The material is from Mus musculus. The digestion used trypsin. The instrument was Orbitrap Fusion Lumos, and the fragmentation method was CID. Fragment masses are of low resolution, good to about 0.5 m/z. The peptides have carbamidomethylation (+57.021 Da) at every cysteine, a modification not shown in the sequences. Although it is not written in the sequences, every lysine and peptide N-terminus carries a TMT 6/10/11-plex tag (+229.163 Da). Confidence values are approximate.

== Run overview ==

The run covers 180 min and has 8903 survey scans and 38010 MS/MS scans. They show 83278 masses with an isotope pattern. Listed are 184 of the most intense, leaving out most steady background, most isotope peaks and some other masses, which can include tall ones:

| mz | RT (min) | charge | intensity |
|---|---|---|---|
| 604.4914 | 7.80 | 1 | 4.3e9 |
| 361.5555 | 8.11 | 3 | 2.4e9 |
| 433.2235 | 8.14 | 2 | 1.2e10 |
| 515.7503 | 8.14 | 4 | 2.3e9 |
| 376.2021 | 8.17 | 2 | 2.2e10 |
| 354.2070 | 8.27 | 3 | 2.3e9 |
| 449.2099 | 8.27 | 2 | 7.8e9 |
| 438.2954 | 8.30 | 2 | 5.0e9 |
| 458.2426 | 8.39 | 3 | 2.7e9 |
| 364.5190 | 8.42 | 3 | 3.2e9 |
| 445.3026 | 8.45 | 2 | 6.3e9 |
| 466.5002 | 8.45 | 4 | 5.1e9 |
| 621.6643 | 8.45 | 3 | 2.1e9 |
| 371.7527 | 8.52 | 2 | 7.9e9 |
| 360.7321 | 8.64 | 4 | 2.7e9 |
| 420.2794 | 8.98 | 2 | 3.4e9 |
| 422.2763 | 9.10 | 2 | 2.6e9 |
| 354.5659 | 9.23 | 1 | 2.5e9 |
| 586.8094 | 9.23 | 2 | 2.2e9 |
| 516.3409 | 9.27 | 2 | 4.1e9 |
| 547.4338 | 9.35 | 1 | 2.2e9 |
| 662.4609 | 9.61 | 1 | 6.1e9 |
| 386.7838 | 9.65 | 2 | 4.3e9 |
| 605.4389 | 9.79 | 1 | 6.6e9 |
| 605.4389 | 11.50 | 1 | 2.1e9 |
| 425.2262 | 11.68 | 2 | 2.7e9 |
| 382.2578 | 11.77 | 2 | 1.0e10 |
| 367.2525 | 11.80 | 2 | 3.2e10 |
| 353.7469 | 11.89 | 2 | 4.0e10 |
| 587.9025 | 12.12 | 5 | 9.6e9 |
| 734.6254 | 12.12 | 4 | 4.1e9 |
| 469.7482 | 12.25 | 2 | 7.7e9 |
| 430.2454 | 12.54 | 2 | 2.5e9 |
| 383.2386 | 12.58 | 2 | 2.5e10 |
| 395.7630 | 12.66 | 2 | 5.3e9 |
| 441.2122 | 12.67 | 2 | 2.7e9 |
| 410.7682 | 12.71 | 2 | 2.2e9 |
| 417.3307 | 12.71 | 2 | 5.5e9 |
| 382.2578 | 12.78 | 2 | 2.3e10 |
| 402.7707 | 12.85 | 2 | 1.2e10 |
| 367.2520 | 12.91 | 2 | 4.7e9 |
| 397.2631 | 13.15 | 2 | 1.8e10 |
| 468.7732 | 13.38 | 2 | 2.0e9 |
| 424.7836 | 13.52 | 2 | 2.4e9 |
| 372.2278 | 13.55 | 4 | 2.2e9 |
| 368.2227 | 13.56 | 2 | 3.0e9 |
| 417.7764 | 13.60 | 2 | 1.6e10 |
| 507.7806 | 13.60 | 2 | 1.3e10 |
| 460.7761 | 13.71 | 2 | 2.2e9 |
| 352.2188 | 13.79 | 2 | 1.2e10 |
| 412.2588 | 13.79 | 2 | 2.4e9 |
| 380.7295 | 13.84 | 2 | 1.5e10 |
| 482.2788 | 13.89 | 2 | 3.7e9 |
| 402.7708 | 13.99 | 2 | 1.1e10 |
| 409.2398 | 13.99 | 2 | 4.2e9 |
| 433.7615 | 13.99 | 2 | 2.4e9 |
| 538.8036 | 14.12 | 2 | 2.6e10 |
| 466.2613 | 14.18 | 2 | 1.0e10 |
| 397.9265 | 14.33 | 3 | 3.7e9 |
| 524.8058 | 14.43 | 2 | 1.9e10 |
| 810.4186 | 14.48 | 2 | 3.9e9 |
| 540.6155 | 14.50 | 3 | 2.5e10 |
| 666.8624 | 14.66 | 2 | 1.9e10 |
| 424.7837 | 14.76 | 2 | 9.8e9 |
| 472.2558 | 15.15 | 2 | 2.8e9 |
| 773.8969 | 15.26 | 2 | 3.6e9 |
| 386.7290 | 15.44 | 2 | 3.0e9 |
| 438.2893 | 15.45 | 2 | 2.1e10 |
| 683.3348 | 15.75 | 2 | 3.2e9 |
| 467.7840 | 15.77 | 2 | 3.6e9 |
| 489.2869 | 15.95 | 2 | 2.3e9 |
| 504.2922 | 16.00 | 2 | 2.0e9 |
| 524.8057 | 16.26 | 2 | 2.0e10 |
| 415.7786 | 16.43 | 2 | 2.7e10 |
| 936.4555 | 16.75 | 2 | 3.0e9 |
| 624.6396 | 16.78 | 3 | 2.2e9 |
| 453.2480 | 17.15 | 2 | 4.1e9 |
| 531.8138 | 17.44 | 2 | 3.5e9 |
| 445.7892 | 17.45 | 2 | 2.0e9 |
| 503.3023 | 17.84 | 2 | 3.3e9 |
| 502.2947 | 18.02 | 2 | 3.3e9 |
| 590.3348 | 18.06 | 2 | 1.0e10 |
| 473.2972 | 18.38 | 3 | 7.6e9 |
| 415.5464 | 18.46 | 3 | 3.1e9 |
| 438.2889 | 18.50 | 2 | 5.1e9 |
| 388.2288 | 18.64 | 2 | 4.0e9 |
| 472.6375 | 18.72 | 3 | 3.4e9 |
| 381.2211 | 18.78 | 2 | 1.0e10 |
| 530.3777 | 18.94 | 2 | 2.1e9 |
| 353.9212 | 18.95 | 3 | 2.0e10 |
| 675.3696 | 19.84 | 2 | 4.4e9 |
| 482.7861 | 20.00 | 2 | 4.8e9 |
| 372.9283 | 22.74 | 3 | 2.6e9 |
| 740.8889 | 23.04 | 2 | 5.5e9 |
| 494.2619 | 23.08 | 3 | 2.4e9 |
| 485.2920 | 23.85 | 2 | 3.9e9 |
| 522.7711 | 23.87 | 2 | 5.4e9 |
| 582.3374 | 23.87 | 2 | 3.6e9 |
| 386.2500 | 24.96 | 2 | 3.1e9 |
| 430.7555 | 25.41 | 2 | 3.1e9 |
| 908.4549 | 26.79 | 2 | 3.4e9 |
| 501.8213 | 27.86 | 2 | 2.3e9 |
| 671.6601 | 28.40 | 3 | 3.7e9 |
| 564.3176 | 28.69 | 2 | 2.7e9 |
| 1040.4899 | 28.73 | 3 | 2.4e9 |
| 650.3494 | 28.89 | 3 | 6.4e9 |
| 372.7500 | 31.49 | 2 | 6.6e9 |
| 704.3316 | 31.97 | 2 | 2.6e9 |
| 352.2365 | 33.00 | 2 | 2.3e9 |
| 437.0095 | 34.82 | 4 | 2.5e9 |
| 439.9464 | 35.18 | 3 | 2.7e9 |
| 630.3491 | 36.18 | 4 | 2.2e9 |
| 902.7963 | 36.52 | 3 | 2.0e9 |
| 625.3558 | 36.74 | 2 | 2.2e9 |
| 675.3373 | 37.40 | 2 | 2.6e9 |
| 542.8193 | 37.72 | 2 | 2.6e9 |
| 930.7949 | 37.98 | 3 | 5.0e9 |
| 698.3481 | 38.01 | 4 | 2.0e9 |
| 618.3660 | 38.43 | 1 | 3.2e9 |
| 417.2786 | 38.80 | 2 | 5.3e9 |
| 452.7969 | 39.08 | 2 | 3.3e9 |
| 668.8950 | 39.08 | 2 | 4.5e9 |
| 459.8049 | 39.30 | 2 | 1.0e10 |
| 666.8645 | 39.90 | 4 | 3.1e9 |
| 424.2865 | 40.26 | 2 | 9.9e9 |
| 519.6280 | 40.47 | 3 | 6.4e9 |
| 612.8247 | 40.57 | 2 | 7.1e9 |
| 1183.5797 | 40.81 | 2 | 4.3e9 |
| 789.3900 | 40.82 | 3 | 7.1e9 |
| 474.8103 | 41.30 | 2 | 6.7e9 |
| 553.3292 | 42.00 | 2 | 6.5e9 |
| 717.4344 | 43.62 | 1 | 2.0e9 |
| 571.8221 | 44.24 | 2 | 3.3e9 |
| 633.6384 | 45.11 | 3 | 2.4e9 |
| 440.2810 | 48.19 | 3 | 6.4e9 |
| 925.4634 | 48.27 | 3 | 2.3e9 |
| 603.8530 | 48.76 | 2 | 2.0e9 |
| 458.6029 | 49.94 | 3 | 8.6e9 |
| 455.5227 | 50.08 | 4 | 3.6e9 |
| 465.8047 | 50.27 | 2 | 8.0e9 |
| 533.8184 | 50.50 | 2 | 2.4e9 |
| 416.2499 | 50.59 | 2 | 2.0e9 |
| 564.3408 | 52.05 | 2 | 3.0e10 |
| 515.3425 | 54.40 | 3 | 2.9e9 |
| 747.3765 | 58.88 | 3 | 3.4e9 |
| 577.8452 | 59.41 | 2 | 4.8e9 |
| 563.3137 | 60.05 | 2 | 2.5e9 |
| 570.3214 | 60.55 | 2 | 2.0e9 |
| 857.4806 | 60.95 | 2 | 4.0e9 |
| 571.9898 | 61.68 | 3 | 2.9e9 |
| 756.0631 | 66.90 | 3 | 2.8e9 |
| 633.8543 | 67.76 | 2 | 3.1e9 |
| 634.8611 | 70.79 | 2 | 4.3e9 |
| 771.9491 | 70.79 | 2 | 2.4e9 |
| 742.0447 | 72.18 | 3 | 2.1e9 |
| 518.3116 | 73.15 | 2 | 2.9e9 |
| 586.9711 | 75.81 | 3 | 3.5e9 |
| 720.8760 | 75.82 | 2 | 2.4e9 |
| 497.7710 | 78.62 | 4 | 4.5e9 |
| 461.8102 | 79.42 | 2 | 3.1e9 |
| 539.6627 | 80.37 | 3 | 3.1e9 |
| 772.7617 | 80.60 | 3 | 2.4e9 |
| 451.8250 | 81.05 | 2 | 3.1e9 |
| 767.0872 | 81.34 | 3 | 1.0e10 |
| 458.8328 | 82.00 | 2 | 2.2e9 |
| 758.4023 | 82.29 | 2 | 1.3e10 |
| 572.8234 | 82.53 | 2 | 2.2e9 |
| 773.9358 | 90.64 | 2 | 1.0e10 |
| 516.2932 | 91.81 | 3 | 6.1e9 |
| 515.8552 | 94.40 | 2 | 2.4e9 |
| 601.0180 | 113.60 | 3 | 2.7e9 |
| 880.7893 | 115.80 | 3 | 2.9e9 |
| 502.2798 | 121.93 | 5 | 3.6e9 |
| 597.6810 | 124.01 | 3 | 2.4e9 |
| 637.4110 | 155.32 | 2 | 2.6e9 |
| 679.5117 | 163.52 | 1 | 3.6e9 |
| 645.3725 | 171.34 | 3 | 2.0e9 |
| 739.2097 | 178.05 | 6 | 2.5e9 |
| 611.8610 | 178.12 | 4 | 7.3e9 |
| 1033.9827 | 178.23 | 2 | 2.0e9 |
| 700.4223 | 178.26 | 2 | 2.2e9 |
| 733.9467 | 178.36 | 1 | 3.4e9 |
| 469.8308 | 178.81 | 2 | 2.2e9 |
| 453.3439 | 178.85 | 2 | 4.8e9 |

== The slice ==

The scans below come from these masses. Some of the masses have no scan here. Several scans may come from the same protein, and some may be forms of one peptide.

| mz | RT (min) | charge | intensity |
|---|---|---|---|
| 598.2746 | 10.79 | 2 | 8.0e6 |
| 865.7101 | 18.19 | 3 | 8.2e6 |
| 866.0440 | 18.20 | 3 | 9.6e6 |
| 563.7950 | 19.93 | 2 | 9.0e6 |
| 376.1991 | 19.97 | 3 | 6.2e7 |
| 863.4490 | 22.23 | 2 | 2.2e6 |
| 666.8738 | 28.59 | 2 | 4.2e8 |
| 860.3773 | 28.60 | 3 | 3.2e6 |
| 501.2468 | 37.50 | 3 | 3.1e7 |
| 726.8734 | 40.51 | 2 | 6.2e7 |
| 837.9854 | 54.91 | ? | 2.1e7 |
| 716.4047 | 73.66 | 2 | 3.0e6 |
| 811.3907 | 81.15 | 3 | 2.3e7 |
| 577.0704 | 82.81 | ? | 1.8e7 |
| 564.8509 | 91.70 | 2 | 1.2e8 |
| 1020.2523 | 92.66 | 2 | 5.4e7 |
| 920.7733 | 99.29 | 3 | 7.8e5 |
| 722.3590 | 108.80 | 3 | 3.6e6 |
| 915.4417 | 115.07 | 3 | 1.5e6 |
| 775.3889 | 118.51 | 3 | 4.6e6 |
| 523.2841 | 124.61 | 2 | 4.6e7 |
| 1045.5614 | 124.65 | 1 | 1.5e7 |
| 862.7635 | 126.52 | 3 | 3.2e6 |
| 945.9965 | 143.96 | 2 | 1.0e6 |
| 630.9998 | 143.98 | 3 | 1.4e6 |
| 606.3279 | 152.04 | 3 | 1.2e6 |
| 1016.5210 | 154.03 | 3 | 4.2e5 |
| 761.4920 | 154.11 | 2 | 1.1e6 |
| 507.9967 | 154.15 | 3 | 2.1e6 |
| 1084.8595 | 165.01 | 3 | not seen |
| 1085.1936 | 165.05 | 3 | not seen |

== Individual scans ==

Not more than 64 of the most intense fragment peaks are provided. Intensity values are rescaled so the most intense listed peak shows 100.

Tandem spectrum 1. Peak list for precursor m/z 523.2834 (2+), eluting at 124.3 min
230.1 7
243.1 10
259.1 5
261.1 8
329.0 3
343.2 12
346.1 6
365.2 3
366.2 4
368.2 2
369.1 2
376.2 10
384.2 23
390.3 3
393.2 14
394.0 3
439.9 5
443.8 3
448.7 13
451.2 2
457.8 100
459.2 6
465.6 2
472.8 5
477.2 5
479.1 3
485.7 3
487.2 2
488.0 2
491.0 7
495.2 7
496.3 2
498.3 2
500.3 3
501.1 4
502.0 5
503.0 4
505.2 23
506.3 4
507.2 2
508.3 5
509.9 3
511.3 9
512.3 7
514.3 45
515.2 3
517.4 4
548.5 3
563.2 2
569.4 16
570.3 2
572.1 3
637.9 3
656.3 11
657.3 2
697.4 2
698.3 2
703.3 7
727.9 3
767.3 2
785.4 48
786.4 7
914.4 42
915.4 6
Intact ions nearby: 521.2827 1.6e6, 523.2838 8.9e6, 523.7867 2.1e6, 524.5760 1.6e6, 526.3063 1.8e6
Proposed sequence: LPESEEL
Estimated probability: 90%
Alternatives: none close
Protein: Myozenin-3 (Myoz3, Q8R4E4)
Identified fragments: 243.1 is y2-H2O; 261.1 is y2; 343.2 is b1; 390.3 is y3; 459.2 is y4-H2O; 477.2 is y4; 514.3 is precursor-H2O++; 569.4 is b3; 570.3 is b3 isotope; 656.3 is b4; 657.3 is b4 isotope; 703.3 is y6; 767.3 is b5-H2O; 785.4 is b5; 786.4 is b5 isotope; 914.4 is b6; 915.4 is b6 isotope

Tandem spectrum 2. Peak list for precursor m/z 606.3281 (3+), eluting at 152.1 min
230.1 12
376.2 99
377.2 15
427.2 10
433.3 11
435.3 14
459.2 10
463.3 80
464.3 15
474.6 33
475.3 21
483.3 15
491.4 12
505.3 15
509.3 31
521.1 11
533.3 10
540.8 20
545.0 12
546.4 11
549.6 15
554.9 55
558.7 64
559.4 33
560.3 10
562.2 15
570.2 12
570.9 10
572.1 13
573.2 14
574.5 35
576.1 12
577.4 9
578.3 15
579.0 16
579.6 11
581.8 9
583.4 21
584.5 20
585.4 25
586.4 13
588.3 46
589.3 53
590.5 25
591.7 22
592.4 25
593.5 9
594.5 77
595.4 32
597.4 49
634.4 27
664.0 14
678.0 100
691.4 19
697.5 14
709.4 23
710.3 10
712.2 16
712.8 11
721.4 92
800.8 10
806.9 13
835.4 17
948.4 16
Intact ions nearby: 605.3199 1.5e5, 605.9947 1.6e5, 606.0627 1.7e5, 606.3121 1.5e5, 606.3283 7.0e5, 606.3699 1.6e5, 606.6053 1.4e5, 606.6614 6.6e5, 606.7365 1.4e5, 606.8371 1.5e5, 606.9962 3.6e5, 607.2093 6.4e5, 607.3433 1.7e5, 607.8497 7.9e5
Proposed sequence: SGM(ox)IGSGLCVFSK
Estimated probability: 99%
Alternatives: none close
Protein: Sphingomyelin phosphodiesterase 2 (Smpd2, O70572)
Identified fragments: 376.2 is y1; 377.2 is y1 isotope; 435.3 is y5++; 463.3 is y2; 464.3 is y2 isotope; 474.6 is b8++; 521.1 is b3; 554.9 is b9++; 592.4 is y9++; 634.4 is b4; 678.0 is b11++; 691.4 is b5 or y4-H2O; 709.4 is y4; 710.3 is y4 isotope; 721.4 is b12++; 835.4 is b7; 948.4 is b8

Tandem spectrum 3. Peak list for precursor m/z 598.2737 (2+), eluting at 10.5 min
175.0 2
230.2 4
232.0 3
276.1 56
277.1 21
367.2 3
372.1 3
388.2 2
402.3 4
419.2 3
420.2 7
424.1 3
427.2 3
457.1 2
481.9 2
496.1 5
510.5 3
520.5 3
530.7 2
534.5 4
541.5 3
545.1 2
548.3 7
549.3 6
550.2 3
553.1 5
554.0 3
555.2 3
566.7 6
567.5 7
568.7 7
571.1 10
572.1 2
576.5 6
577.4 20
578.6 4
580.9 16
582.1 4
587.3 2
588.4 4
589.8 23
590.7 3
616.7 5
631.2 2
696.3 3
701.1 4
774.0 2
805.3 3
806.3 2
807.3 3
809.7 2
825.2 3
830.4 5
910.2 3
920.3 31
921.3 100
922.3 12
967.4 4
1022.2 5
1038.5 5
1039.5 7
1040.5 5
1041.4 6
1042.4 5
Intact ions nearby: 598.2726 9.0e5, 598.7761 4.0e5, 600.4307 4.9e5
Proposed sequence: GTCPCDTR
Estimated probability: 60%
Alternatives: none close
Protein: Voltage-dependent calcium channel subunit alpha-2/delta-1 (Cacna2d1, O08532), if the peptide is right
Identified fragments: 175.0 is y1; 276.1 is y2; 388.2 is b2; 548.3 is b3; 631.2 is y5-NH3; 805.3 is b5; 920.3 is b6

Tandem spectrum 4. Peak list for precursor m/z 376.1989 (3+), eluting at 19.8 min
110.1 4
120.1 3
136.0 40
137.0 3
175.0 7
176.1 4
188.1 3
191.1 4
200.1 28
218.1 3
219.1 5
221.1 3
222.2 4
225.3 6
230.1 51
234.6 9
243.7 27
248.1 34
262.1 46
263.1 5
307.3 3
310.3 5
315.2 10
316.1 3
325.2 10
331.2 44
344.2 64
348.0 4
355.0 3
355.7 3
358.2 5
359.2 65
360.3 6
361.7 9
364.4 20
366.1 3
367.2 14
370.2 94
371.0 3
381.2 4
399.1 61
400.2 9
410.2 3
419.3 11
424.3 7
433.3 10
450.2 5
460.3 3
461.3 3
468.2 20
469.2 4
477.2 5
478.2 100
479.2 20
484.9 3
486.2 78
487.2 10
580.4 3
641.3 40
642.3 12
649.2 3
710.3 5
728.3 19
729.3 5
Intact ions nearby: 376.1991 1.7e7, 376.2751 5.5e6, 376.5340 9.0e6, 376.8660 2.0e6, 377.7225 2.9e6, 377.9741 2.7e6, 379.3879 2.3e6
Proposed sequence: TFYSHSR
Estimated probability: 99%
Alternatives: none close
Protein: Desmoplakin (Dsp, E9Q557)
Identified fragments: 110.1 is H immonium; 120.1 is F immonium; 136.0 is Y immonium; 175.0 is y1; 200.1 is y3++; 234.6 is y4-H2O++; 243.7 is y4++; 262.1 is y2; 325.2 is y5++; 331.2 is b1; 370.2 is precursor-H2O+++; 381.2 is y3-H2O; 399.1 is y3; 400.2 is y3 isotope; 433.3 is b5++; 450.2 is a2; 478.2 is b2; 479.2 is b2 isotope; 486.2 is y4; 487.2 is y4 isotope; 641.3 is b3; 642.3 is b3 isotope; 649.2 is y5; 710.3 is b4-H2O; 728.3 is b4; 729.3 is b4 isotope

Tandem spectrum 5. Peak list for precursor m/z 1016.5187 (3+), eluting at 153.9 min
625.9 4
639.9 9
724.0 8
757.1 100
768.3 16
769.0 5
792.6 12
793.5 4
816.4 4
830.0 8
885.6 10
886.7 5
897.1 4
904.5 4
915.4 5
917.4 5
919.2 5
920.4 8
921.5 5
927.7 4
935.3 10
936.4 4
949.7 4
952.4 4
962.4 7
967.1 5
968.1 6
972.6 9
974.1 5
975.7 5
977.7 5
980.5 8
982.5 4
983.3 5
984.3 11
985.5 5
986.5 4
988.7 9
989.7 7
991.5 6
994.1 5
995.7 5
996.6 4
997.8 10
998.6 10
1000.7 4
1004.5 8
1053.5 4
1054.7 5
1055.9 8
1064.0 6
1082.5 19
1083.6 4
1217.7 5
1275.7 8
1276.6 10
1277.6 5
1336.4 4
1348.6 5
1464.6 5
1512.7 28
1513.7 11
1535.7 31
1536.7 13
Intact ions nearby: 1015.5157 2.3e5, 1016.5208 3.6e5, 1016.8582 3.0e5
Proposed sequence: GSEPATYM(ox)PVSVAPPTPAW(diox)QPETK
Estimated probability: 30%
Alternatives: none close
Protein: La-related protein 1 (Larp1, Q6ZQ58), if the peptide is right
Identified fragments: 639.9 is b10++; 757.1 is y11++; 768.3 is b13++; 792.6 is y12++; 885.6 is y14++; 917.4 is b7-H2O; 935.3 is y15++ or b7; 1082.5 is b8; 1083.6 is b8 isotope; 1217.7 is y8; 1464.6 is b12; 1512.7 is y11; 1513.7 is y11 isotope; 1535.7 is b13; 1536.7 is b13 isotope

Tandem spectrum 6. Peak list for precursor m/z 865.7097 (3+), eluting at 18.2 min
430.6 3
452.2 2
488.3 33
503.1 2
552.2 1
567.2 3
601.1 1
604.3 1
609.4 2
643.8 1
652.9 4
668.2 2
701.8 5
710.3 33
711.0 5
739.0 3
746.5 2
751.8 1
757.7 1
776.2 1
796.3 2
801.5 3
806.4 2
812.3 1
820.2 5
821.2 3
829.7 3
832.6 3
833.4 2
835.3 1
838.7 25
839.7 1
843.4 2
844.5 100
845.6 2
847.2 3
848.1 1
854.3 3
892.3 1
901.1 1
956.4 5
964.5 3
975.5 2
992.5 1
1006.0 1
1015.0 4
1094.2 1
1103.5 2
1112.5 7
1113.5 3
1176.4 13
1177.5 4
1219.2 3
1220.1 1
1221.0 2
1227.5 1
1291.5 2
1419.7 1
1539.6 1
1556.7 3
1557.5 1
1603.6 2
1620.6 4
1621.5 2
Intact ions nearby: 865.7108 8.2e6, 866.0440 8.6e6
Proposed sequence: RCTVNDQNSDGYCQTGTM(ox)SR
Estimated probability: 99%
Alternatives: none close
Protein: Desmoplakin (Dsp, E9Q557)
Identified fragments: 430.6 is b5++; 488.3 is b6++; 567.2 is y5; 609.4 is b8++; 652.9 is b9++; 710.3 is b10++; 739.0 is b11++; 820.2 is b12++; 956.4 is y8; 964.5 is b14++; 975.5 is b6; 1015.0 is b15++; 1176.4 is y10; 1177.5 is y10 isotope; 1291.5 is y11; 1603.6 is y14-NH3; 1620.6 is y14; 1621.5 is y14 isotope

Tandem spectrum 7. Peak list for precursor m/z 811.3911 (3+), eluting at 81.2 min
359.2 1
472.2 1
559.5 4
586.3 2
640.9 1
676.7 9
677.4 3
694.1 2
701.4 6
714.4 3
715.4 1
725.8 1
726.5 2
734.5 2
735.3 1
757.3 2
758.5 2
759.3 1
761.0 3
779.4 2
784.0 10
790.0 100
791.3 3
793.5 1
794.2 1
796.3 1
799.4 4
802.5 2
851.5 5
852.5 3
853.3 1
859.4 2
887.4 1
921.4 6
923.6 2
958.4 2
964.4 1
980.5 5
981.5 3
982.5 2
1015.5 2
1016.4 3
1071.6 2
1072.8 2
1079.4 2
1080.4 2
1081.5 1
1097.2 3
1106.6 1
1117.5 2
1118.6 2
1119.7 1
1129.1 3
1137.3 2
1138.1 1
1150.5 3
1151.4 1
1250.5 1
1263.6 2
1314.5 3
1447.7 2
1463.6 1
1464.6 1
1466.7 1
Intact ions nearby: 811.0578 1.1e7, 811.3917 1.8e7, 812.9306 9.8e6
Proposed sequence: LESEM(ox)EDAYHEHQANLLR isolated at M+2
Estimated probability: 99%
Alternatives: none close
Protein: Splicing factor, proline- and glutamine-rich (Sfpq, Q8VIJ6)
Identified fragments: 586.3 is y5; 676.7 is y11++; 714.4 is y6; 715.4 is y6 isotope; 851.5 is y7; 852.5 is y7 isotope; 958.4 is b14++; 980.5 is y8; 981.5 is y8 isotope; 1079.4 is b7; 1117.5 is y9; 1150.5 is b8; 1151.4 is b8 isotope; 1263.6 is y10-NH3; 1466.7 is y12

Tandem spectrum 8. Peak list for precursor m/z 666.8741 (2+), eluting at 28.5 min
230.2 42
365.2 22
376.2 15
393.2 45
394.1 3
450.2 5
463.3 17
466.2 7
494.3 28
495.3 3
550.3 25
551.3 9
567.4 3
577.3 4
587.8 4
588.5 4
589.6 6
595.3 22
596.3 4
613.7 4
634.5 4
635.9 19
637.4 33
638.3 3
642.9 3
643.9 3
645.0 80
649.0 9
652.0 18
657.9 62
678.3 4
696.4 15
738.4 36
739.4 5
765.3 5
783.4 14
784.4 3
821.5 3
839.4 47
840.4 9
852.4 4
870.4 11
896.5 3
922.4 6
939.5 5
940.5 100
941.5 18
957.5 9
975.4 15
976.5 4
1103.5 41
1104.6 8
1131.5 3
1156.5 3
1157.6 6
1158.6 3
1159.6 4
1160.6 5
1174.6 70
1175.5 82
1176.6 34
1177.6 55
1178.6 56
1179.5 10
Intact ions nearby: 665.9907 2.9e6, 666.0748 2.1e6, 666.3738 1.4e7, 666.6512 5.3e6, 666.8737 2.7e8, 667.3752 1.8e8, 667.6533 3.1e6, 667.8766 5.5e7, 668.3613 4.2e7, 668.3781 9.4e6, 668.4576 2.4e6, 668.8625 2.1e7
Proposed sequence: YTTTSSSK
Estimated probability: 99%
Alternatives: none close
Protein: Keratin, type II cytoskeletal 6A (Krt6a, P50446) (or a close relative)
Identified fragments: 365.2 is a1; 376.2 is y1; 393.2 is b1; 394.1 is b1 isotope; 463.3 is y2; 494.3 is b2; 495.3 is b2 isotope; 550.3 is y3; 551.3 is y3 isotope; 567.4 is a3; 577.3 is b3-H2O; 595.3 is b3; 596.3 is b3 isotope; 637.4 is y4; 638.3 is y4 isotope; 657.9 is precursor-H2O++; 678.3 is b4-H2O; 696.4 is b4; 738.4 is y5; 739.4 is y5 isotope; 765.3 is b5-H2O; 783.4 is b5; 784.4 is b5 isotope; 821.5 is y6-H2O; 839.4 is y6; 840.4 is y6 isotope; 852.4 is b6-H2O; 870.4 is b6; 922.4 is y7-H2O; 939.5 is b7-H2O; 940.5 is y7; 941.5 is y7 isotope; 957.5 is b7

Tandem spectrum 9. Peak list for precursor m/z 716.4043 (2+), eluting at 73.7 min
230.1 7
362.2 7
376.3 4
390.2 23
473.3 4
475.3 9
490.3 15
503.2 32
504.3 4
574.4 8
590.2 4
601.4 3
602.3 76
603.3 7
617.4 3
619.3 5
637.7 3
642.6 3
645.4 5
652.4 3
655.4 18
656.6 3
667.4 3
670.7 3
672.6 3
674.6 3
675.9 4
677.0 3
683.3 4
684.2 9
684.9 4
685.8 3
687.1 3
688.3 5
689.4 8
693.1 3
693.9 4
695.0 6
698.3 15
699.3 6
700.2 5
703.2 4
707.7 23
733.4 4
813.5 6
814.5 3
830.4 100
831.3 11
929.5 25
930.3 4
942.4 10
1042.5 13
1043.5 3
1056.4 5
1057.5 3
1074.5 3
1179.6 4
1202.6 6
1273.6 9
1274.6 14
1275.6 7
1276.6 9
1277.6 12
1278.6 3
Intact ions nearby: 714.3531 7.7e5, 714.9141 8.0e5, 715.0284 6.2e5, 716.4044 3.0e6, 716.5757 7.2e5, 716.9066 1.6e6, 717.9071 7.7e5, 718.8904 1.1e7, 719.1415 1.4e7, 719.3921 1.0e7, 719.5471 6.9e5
Proposed sequence: CIVPNENK
Estimated probability: 99%
Alternatives: none close
Protein: Myosin-7B (Myh7b, A2AQP0)
Identified fragments: 362.2 is a1; 376.3 is y1; 390.2 is b1; 473.3 is y2-NH3; 475.3 is a2; 490.3 is y2; 503.2 is b2; 504.3 is b2 isotope; 574.4 is a3; 601.4 is y3-H2O; 602.3 is b3; 603.3 is b3 isotope; 619.3 is y3; 699.3 is b4; 733.4 is y4; 830.4 is y5; 831.3 is y5 isotope; 929.5 is y6; 930.3 is y6 isotope; 942.4 is b6; 1042.5 is y7; 1043.5 is y7 isotope; 1056.4 is b7; 1057.5 is b7 isotope

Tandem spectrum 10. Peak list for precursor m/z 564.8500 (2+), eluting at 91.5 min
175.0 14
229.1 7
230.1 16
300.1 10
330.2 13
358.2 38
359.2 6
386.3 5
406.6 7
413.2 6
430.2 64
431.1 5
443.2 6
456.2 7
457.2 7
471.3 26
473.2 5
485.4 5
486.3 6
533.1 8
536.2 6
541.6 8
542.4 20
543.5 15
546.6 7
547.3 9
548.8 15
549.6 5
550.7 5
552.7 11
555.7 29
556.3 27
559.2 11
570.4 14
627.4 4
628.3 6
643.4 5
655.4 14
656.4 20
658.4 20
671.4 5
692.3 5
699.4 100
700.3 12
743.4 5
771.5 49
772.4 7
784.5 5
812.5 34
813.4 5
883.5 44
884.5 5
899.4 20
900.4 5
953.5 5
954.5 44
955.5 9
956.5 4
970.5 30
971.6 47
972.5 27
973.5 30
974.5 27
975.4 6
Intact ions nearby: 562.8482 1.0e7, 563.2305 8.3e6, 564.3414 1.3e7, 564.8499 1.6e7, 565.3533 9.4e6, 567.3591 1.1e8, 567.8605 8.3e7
Proposed sequence: QLVEIAAR
Estimated probability: 99%
Alternatives: none close
Protein: Voltage-dependent calcium channel subunit alpha-2/delta-1 (Cacna2d1, O08532)
Identified fragments: 175.0 is y1; 229.1 is y2-NH3; 300.1 is y3-NH3; 330.2 is a1; 358.2 is b1; 359.2 is b1 isotope; 386.3 is y7++; 413.2 is y4-NH3; 430.2 is y4; 431.1 is y4 isotope; 443.2 is a2; 471.3 is b2; 542.4 is a3; 555.7 is precursor-H2O++; 559.2 is y5; 570.4 is b3; 658.4 is y6; 671.4 is a4; 699.4 is b4; 700.3 is b4 isotope; 771.5 is y7; 772.4 is y7 isotope; 784.5 is a5; 812.5 is b5; 813.4 is b5 isotope; 883.5 is b6; 884.5 is b6 isotope; 954.5 is b7; 955.5 is b7 isotope

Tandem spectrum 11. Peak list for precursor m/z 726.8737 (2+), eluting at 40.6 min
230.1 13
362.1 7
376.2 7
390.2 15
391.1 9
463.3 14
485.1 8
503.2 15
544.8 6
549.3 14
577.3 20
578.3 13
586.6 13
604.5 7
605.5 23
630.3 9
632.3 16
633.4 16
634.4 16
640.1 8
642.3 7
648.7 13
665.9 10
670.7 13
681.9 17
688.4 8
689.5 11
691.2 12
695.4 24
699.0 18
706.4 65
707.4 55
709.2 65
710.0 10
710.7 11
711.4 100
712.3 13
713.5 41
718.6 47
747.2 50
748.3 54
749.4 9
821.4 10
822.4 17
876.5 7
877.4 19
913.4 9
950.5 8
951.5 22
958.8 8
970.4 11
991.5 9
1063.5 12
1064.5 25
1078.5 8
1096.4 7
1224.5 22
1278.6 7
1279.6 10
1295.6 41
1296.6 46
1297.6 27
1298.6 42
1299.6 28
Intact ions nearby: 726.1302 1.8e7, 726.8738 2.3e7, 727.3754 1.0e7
Proposed sequence: CLEDENSK
Estimated probability: 99%
Alternatives: none close
Protein: Desmoplakin (Dsp, E9Q557)
Identified fragments: 362.1 is a1; 376.2 is y1; 390.2 is b1; 463.3 is y2; 485.1 is b2-H2O; 503.2 is b2; 577.3 is y3; 604.5 is a3; 632.3 is b3; 688.4 is y4-H2O; 706.4 is y4; 747.2 is b4; 821.4 is y5; 876.5 is b5; 950.5 is y6; 1063.5 is y7

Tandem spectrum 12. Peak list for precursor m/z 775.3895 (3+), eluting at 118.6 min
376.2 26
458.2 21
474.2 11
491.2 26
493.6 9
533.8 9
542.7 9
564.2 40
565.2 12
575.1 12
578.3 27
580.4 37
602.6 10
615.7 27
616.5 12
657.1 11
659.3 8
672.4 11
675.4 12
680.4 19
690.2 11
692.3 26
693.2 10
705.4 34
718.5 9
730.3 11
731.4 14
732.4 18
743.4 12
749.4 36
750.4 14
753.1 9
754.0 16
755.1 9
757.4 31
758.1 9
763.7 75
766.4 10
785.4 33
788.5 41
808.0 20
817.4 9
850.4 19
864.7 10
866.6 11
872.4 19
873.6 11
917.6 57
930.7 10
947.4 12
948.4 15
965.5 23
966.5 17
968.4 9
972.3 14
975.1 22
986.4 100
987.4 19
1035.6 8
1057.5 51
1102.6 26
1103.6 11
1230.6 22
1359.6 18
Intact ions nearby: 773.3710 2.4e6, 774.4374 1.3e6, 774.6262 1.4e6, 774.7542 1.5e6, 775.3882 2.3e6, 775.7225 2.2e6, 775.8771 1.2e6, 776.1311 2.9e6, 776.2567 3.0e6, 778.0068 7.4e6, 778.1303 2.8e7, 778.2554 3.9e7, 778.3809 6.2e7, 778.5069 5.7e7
Proposed sequence: LEEALSTEGAEDTGNSDK
Estimated probability: 99%
Alternatives: none close
Protein: Protein phosphatase 1G (Ppm1g, Q61074)
Identified fragments: 376.2 is y1; 491.2 is y2; 578.3 is y3; 580.4 is b9++; 615.7 is b10++; 672.4 is b4; 680.4 is b11++; 692.3 is y4; 693.2 is y4 isotope; 731.4 is y5-H2O; 749.4 is y5; 750.4 is y5 isotope; 757.4 is a5; 785.4 is b5; 788.5 is b13++; 808.0 is b14-H2O++; 850.4 is y6; 872.4 is b6; 873.6 is b6 isotope; 917.6 is b16++; 947.4 is y7-H2O; 948.4 is y7-NH3; 965.5 is y7; 966.5 is y7 isotope; 975.1 is b17++; 1102.6 is b8; 1103.6 is b8 isotope; 1230.6 is b10; 1359.6 is b11

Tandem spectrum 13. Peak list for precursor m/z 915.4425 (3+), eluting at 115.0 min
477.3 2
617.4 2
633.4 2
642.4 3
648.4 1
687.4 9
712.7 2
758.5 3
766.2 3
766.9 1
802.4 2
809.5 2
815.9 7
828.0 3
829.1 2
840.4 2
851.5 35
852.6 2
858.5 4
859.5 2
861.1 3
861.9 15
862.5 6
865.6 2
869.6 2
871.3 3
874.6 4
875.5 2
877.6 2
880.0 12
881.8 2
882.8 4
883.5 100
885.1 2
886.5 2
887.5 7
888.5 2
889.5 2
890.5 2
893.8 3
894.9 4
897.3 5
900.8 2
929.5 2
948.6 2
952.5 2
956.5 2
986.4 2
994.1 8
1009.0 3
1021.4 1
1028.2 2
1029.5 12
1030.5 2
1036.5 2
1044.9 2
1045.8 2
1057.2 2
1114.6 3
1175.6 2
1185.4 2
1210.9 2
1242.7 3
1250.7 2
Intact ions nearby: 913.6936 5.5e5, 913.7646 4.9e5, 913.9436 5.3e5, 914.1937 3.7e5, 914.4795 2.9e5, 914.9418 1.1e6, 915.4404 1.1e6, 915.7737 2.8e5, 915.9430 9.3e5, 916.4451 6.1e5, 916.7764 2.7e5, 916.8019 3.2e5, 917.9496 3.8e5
Proposed sequence: EEPDMCGHGCEVQVEAPITK
Estimated probability: 99%
Alternatives: none close
Protein: Lipopolysaccharide-responsive and beige-like anchor protein (Lrba, Q9ESE1)
Identified fragments: 687.4 is y4; 758.5 is y5; 766.2 is b11++; 815.9 is b12++; 880.0 is b13++; 887.5 is y6; 888.5 is y6 isotope; 929.5 is b14++; 994.1 is b15++; 1029.5 is b16++; 1114.6 is y8

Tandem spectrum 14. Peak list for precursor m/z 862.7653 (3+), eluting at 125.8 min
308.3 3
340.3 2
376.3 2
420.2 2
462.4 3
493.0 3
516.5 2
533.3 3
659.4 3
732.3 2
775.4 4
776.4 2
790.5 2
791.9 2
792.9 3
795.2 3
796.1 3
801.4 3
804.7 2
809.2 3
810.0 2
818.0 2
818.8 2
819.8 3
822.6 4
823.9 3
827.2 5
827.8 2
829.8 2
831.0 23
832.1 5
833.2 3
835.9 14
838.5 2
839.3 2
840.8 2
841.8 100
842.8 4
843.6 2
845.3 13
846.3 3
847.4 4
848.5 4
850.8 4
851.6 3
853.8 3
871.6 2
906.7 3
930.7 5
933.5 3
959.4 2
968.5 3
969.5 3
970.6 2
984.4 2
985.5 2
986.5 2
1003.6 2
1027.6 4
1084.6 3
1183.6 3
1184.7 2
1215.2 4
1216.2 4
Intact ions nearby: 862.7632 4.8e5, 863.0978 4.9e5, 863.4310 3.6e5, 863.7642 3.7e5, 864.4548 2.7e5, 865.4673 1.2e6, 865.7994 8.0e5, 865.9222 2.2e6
Proposed sequence: W(kyn)LLEGTPSSASEGDEDM(ox)RK
Estimated probability: 40%
Alternatives: none close
Protein: Paralemmin-1 (Palm, Q9Z0P4), if the peptide is right
Identified fragments: 376.3 is y1; 420.2 is b1; 533.3 is b2; 775.4 is b4; 933.5 is b6; 1027.6 is y17++

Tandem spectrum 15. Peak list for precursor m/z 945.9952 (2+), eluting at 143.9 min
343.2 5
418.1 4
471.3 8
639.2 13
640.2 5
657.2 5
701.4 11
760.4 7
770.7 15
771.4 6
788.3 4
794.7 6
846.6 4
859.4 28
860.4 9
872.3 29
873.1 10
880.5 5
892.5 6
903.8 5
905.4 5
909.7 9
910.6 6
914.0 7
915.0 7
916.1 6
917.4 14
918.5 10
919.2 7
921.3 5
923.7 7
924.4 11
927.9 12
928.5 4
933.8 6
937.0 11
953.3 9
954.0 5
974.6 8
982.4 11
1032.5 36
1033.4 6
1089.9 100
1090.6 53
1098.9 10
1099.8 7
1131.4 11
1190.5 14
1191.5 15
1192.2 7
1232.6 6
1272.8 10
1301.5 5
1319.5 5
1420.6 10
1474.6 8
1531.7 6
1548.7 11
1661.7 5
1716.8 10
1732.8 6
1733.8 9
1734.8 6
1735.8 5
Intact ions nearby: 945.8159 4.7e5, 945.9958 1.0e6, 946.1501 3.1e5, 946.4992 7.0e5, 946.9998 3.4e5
Proposed sequence: LQTESEDVTLELER
Estimated probability: 99%
Alternatives: none close
Protein: Myosin-7B (Myh7b, A2AQP0)
Identified fragments: 343.2 is b1; 471.3 is b2; 701.4 is b4; 771.4 is b5-NH3; 788.3 is b5; 859.4 is y7; 860.4 is y7 isotope; 917.4 is b6; 918.5 is b6 isotope; 937.0 is precursor-H2O++; 974.6 is y8; 1032.5 is b7; 1033.4 is b7 isotope; 1131.4 is b8; 1190.5 is y10; 1232.6 is b9; 1301.5 is y11-H2O; 1319.5 is y11; 1420.6 is y12; 1474.6 is b11; 1531.7 is y13-NH3; 1548.7 is y13; 1716.8 is b13

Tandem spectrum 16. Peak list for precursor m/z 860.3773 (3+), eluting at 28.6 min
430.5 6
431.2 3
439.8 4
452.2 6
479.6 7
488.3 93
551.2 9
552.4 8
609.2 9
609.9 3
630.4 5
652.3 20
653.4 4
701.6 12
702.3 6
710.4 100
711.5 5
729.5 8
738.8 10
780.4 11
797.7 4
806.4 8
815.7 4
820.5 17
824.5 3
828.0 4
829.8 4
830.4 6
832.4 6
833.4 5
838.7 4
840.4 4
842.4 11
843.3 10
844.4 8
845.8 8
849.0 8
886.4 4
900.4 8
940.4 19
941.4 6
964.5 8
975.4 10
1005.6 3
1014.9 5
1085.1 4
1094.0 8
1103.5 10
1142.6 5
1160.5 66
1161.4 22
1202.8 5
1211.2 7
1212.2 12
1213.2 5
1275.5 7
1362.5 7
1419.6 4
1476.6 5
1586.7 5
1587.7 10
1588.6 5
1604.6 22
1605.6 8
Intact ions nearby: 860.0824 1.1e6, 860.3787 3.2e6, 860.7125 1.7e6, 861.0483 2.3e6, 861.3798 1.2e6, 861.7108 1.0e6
Against scan 6, this peptide measures about 16.00 Da lighter. The peaks in common include that scan's b6, b6++, b8++, b10++, b12++, b14++ and b15++. Moved by the same mass: scan 6's y5 to 551.2, y8 to 940.4, y10 to 1160.5, y11 to 1275.5, y14 to 1604.6.
Proposed sequence: RCTVNDQNSDGYCQTGTMSR
Estimated probability: 99%
Alternatives: none close
Protein: Desmoplakin (Dsp, E9Q557)
Identified fragments: 488.3 is b6++; 551.2 is y5; 609.2 is b8++; 630.4 is b3-NH3; 652.3 is y6; 653.4 is y6 isotope; 701.6 is b10-H2O++; 710.4 is b10++; 729.5 is b4-NH3; 738.8 is y13++ or b11++; 780.4 is y7; 820.5 is b12++; 832.4 is a5; 842.4 is b5-H2O; 900.4 is b13++; 940.4 is y8; 941.4 is y8 isotope; 964.5 is b14++; 975.4 is b6; 1014.9 is b15++; 1094.0 is b17++; 1103.5 is y9; 1160.5 is y10; 1161.4 is y10 isotope; 1275.5 is y11; 1362.5 is y12; 1419.6 is b10; 1586.7 is y14-H2O; 1587.7 is y14-NH3; 1588.6 is y14-NH3 isotope; 1604.6 is y14; 1605.6 is y14 isotope

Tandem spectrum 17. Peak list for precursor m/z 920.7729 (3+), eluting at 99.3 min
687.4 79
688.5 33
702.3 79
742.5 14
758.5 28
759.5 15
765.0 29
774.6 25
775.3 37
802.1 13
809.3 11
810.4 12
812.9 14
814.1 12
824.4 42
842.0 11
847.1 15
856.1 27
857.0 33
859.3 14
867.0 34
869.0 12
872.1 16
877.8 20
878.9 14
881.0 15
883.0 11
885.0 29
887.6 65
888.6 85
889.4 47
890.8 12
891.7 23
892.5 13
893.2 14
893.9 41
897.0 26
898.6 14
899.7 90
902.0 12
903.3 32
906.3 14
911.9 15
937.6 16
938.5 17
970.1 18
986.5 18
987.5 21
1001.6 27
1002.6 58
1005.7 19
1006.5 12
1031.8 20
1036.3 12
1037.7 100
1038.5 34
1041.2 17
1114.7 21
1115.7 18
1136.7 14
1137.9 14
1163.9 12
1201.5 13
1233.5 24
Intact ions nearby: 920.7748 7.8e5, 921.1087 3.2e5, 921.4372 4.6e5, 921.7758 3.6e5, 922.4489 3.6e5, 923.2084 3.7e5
Against scan 13, this peptide measures about 15.99 Da heavier. Shared peaks include scan 13's y4, y5, y6 and y8. Moved by the same mass, divided by the ion's charge: scan 13's b11++ to 774.6, b14++ to 937.6, b16++ to 1037.7.
Proposed sequence: EEPDM(ox)CGHGCEVQVEAPITK
Estimated probability: 99%
Alternatives: none close
Protein: Lipopolysaccharide-responsive and beige-like anchor protein (Lrba, Q9ESE1)
Identified fragments: 687.4 is y4; 688.5 is y4 isotope; 758.5 is y5; 759.5 is y5 isotope; 774.6 is b11++; 877.8 is y14++; 887.6 is y6; 937.6 is b14++; 986.5 is y7; 1037.7 is b16++; 1114.7 is y8; 1115.7 is y8 isotope; 1201.5 is b8 or y19++

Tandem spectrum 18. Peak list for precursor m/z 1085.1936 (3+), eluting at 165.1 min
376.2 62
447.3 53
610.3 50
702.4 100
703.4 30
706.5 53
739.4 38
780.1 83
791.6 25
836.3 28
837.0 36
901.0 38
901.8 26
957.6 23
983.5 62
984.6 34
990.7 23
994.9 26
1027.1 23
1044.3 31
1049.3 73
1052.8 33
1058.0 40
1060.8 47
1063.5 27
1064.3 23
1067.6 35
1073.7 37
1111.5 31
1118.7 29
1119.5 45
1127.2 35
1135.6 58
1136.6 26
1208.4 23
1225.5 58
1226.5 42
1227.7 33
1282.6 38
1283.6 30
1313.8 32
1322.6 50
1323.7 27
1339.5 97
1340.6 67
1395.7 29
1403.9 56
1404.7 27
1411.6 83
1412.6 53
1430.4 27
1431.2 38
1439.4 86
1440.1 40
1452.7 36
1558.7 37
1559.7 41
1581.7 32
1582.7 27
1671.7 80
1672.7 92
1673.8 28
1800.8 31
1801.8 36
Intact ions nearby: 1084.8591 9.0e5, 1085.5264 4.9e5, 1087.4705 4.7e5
Proposed sequence: NASTVSSNEYEFIELNNQDEEYAK isolated at M+1
Estimated probability: 98%
Alternatives: none close
Protein: Zinc finger CCCH-type antiviral protein 1 (Zc3hav1, Q3UPF5)
Identified fragments: 376.2 is y1; 447.3 is y2; 610.3 is y3; 702.4 is b5; 703.4 is b5 isotope; 739.4 is y4; 780.1 is b12++; 791.6 is y11++; 836.3 is b13++; 901.0 is b14++; 957.6 is b15++; 983.5 is y6; 984.6 is y6 isotope; 1067.6 is y15++; 1111.5 is y7; 1119.5 is b9; 1135.6 is b18++; 1208.4 is y8-NH3; 1225.5 is y8; 1226.5 is y8 isotope; 1282.6 is b10; 1283.6 is b10 isotope; 1339.5 is y9; 1340.6 is y9 isotope; 1403.9 is b22++; 1411.6 is b11; 1412.6 is b11 isotope; 1439.4 is b23++; 1452.7 is y10; 1558.7 is b12; 1559.7 is b12 isotope; 1581.7 is y11; 1582.7 is y11 isotope; 1671.7 is b13; 1672.7 is b13 isotope; 1800.8 is b14; 1801.8 is b14 isotope

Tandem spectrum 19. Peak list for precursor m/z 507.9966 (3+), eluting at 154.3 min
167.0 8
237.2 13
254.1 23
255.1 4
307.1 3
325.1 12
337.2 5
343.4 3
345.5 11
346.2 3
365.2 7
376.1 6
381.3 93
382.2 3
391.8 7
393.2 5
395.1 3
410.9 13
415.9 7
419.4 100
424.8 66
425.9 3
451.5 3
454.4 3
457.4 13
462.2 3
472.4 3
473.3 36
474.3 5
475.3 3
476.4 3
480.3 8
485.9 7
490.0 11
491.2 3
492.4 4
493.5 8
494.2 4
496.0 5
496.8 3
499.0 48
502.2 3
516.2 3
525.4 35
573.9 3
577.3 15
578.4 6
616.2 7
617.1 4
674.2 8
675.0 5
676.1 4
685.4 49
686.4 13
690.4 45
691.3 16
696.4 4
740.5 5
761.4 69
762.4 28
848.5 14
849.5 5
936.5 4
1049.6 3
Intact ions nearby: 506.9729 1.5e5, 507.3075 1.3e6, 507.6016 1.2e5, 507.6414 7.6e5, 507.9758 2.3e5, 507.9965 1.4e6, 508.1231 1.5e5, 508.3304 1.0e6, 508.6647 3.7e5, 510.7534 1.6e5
Proposed sequence: LQTLPPGLPK
Estimated probability: 99%
Alternatives: none close
Protein: Podocan (Podn, Q7TQ62)
Identified fragments: 237.2 is y2++; 391.8 is b5++; 419.4 is y6++; 454.4 is b2-NH3; 473.3 is y2; 474.3 is y2 isotope; 525.4 is b8++; 573.9 is b9++; 685.4 is b4; 686.4 is b4 isotope; 740.5 is y5; 936.5 is b7; 1049.6 is b8

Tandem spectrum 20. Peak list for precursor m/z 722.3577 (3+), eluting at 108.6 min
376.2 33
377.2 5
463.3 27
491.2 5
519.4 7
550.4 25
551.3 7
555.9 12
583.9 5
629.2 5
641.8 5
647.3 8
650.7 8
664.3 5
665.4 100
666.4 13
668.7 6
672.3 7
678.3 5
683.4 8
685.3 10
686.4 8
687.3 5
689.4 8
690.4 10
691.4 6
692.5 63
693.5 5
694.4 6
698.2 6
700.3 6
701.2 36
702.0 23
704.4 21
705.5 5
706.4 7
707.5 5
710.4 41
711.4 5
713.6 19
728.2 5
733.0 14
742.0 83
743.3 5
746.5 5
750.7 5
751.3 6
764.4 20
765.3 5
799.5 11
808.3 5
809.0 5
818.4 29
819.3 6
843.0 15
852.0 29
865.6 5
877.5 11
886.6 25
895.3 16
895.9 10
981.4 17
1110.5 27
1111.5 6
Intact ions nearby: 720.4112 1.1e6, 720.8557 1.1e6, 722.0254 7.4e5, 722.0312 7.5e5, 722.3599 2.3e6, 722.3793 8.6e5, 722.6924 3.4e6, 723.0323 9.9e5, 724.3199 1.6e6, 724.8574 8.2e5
Proposed sequence: ETQTEYEW(kyn)TVDSSK
Estimated probability: 90%
Alternatives: none close
Protein: Desmoplakin (Dsp, E9Q557)
Identified fragments: 376.2 is y1; 377.2 is y1 isotope; 463.3 is y2; 550.4 is y3; 551.3 is y3 isotope; 555.9 is b7++; 647.3 is y4-H2O; 665.4 is y4; 666.4 is y4 isotope; 672.3 is b4-NH3; 689.4 is b4; 692.5 is b9-H2O++; 701.2 is b9++; 742.0 is b10-H2O++; 746.5 is y5-H2O; 764.4 is y5; 765.3 is y5 isotope; 799.5 is b11-H2O++; 818.4 is b5; 819.3 is b5 isotope; 843.0 is b12-H2O++; 852.0 is b12++; 865.6 is y6; 886.6 is b13-H2O++; 981.4 is b6; 1110.5 is b7; 1111.5 is b7 isotope

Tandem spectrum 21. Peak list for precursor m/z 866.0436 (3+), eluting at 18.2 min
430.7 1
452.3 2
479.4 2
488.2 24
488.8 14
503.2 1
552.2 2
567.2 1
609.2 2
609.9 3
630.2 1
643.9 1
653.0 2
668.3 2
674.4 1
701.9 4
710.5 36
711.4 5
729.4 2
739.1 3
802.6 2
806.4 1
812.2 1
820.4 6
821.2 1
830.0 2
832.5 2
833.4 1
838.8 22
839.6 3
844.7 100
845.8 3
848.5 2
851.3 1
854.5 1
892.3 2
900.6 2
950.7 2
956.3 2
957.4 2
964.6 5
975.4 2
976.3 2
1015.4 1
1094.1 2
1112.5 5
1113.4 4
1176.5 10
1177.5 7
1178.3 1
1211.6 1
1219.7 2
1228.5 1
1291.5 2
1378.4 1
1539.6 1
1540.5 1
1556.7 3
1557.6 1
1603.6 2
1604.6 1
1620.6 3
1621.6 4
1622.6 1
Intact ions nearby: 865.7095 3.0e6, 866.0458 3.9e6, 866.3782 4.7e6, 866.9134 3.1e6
Proposed sequence: RCTVNDQNSDGYCQTGTM(ox)SR isolated at M+1
Estimated probability: 98%
Alternatives: none close
Protein: Desmoplakin (Dsp, E9Q557)
Identified fragments: 488.2 is b6++; 552.2 is b7++; 653.0 is b9++; 668.3 is y6; 710.5 is b10++; 739.1 is b11++; 820.4 is b12++; 956.3 is y8; 957.4 is y8 isotope; 964.6 is b14++; 1176.5 is y10; 1177.5 is y10 isotope; 1291.5 is y11; 1603.6 is y14-NH3; 1604.6 is y14-NH3 isotope; 1620.6 is y14; 1621.6 is b12-H2O; 1622.6 is b12-H2O isotope

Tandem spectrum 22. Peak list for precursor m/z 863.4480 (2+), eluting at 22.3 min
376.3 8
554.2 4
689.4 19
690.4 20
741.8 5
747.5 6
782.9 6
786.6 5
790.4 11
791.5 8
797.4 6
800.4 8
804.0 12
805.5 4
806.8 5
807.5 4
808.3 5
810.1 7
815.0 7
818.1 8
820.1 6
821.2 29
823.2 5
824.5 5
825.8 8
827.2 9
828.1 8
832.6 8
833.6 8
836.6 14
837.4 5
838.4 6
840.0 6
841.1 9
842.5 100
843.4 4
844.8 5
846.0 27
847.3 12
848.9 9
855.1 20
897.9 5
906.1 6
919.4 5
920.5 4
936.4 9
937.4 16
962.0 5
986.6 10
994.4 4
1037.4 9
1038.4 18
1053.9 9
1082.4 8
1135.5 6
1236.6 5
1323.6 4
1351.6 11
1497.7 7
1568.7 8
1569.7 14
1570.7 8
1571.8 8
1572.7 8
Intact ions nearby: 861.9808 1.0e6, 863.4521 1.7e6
Proposed sequence: SSSTSQETPSEK
Estimated probability: 65%
Alternatives: none close
Protein: Protein FAM210A (Fam210a, Q8BGY7), if the peptide is right
Identified fragments: 689.4 is y4; 790.4 is y5; 807.5 is b6; 936.4 is b7; 1037.4 is b8

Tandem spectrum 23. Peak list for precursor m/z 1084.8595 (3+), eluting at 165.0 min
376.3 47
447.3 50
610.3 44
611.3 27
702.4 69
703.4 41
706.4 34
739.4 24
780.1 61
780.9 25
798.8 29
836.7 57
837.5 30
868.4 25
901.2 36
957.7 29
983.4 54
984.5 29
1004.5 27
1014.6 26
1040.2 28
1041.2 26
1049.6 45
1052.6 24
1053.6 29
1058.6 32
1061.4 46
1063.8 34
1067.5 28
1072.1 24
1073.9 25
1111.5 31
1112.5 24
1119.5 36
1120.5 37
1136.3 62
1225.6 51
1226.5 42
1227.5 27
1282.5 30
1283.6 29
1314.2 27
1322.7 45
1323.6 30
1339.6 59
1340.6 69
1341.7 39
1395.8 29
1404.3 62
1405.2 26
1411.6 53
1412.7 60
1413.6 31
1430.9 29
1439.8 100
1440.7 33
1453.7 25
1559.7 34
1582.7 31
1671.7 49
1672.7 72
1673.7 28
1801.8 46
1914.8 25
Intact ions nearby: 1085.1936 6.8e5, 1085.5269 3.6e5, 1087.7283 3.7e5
Proposed sequence: NASTVSSNEYEFIELNNQDEEYAK
Estimated probability: 99%
Alternatives: none close
Protein: Zinc finger CCCH-type antiviral protein 1 (Zc3hav1, Q3UPF5)
Identified fragments: 376.3 is y1; 447.3 is y2; 610.3 is y3; 702.4 is b5; 703.4 is b5 isotope; 739.4 is y4; 780.1 is b12++; 836.7 is b13++; 868.4 is y5; 901.2 is b14++; 957.7 is b15++; 983.4 is y6; 984.5 is y6 isotope; 1014.6 is b16++; 1067.5 is y15++; 1111.5 is y7; 1112.5 is y7 isotope; 1119.5 is b9; 1225.6 is y8; 1226.5 is y8 isotope; 1282.5 is b10; 1283.6 is b10 isotope; 1339.6 is y9; 1411.6 is b11; 1671.7 is b13

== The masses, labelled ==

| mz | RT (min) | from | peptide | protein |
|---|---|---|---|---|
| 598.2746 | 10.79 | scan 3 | GTCPCDTR (uncertain) | Cacna2d1, if the peptide is right |
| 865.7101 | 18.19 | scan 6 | RCTVNDQNSDGYCQTGTM(ox)SR | Dsp |
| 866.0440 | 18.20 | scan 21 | RCTVNDQNSDGYCQTGTM(ox)SR isolated at M+1 | Dsp |
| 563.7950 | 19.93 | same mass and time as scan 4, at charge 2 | TFYSHSR | Dsp |
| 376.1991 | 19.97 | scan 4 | TFYSHSR | Dsp |
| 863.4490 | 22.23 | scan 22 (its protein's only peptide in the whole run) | SSSTSQETPSEK (uncertain) | Fam210a, if the peptide is right (rests on one peptide) |
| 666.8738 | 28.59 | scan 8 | YTTTSSSK | Krt6a (or a close relative) |
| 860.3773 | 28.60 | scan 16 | RCTVNDQNSDGYCQTGTMSR | Dsp |
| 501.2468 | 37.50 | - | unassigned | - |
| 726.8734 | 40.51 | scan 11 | CLEDENSK | Dsp |
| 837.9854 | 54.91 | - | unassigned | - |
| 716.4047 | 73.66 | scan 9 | CIVPNENK | Myh7b |
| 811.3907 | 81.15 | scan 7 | LESEM(ox)EDAYHEHQANLLR isolated at M+2 | Sfpq |
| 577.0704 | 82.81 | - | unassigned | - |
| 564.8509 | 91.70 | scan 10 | QLVEIAAR | Cacna2d1 |
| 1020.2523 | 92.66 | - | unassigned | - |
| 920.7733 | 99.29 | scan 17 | EEPDM(ox)CGHGCEVQVEAPITK | Lrba |
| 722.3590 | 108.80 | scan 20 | ETQTEYEW(kyn)TVDSSK | Dsp |
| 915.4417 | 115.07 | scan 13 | EEPDMCGHGCEVQVEAPITK | Lrba |
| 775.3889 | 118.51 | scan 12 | LEEALSTEGAEDTGNSDK | Ppm1g |
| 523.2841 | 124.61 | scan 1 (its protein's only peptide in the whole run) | LPESEEL | Myoz3 (rests on one peptide) |
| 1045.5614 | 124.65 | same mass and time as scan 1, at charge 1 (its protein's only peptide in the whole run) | LPESEEL | Myoz3 (rests on one peptide) |
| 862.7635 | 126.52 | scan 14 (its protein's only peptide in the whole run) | W(kyn)LLEGTPSSASEGDEDM(ox)RK (only a guess) | Palm, if the peptide is right (rests on one peptide) |
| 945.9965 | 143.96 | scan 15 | LQTESEDVTLELER | Myh7b |
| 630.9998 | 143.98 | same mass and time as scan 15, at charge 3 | LQTESEDVTLELER | Myh7b |
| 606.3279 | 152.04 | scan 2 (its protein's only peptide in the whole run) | SGM(ox)IGSGLCVFSK | Smpd2 (rests on one peptide) |
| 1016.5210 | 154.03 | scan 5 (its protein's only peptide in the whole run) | GSEPATYM(ox)PVSVAPPTPAW(diox)QPETK (only a guess) | Larp1, if the peptide is right (rests on one peptide) |
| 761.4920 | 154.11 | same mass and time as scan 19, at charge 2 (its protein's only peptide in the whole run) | LQTLPPGLPK | Podn (rests on one peptide) |
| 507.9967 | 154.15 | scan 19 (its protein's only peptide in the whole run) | LQTLPPGLPK | Podn (rests on one peptide) |
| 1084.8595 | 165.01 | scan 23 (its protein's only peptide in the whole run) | NASTVSSNEYEFIELNNQDEEYAK | Zc3hav1 (rests on one peptide) |
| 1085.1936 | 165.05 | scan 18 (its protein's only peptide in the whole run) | NASTVSSNEYEFIELNNQDEEYAK isolated at M+1 | Zc3hav1 (rests on one peptide) |

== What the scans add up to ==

- Scans 4, 6, 11, 16, 20 and 21: 4 peptides of Desmoplakin (Dsp, E9Q557). These scans cover residues 50-76, 1511-1518 and 1964-1977 of its 2883 residues.
- Scans 9 and 15: 2 peptides of Myosin-7B (Myh7b, A2AQP0). These scans cover residues 679-686 and 1428-1441 of its 1941 residues.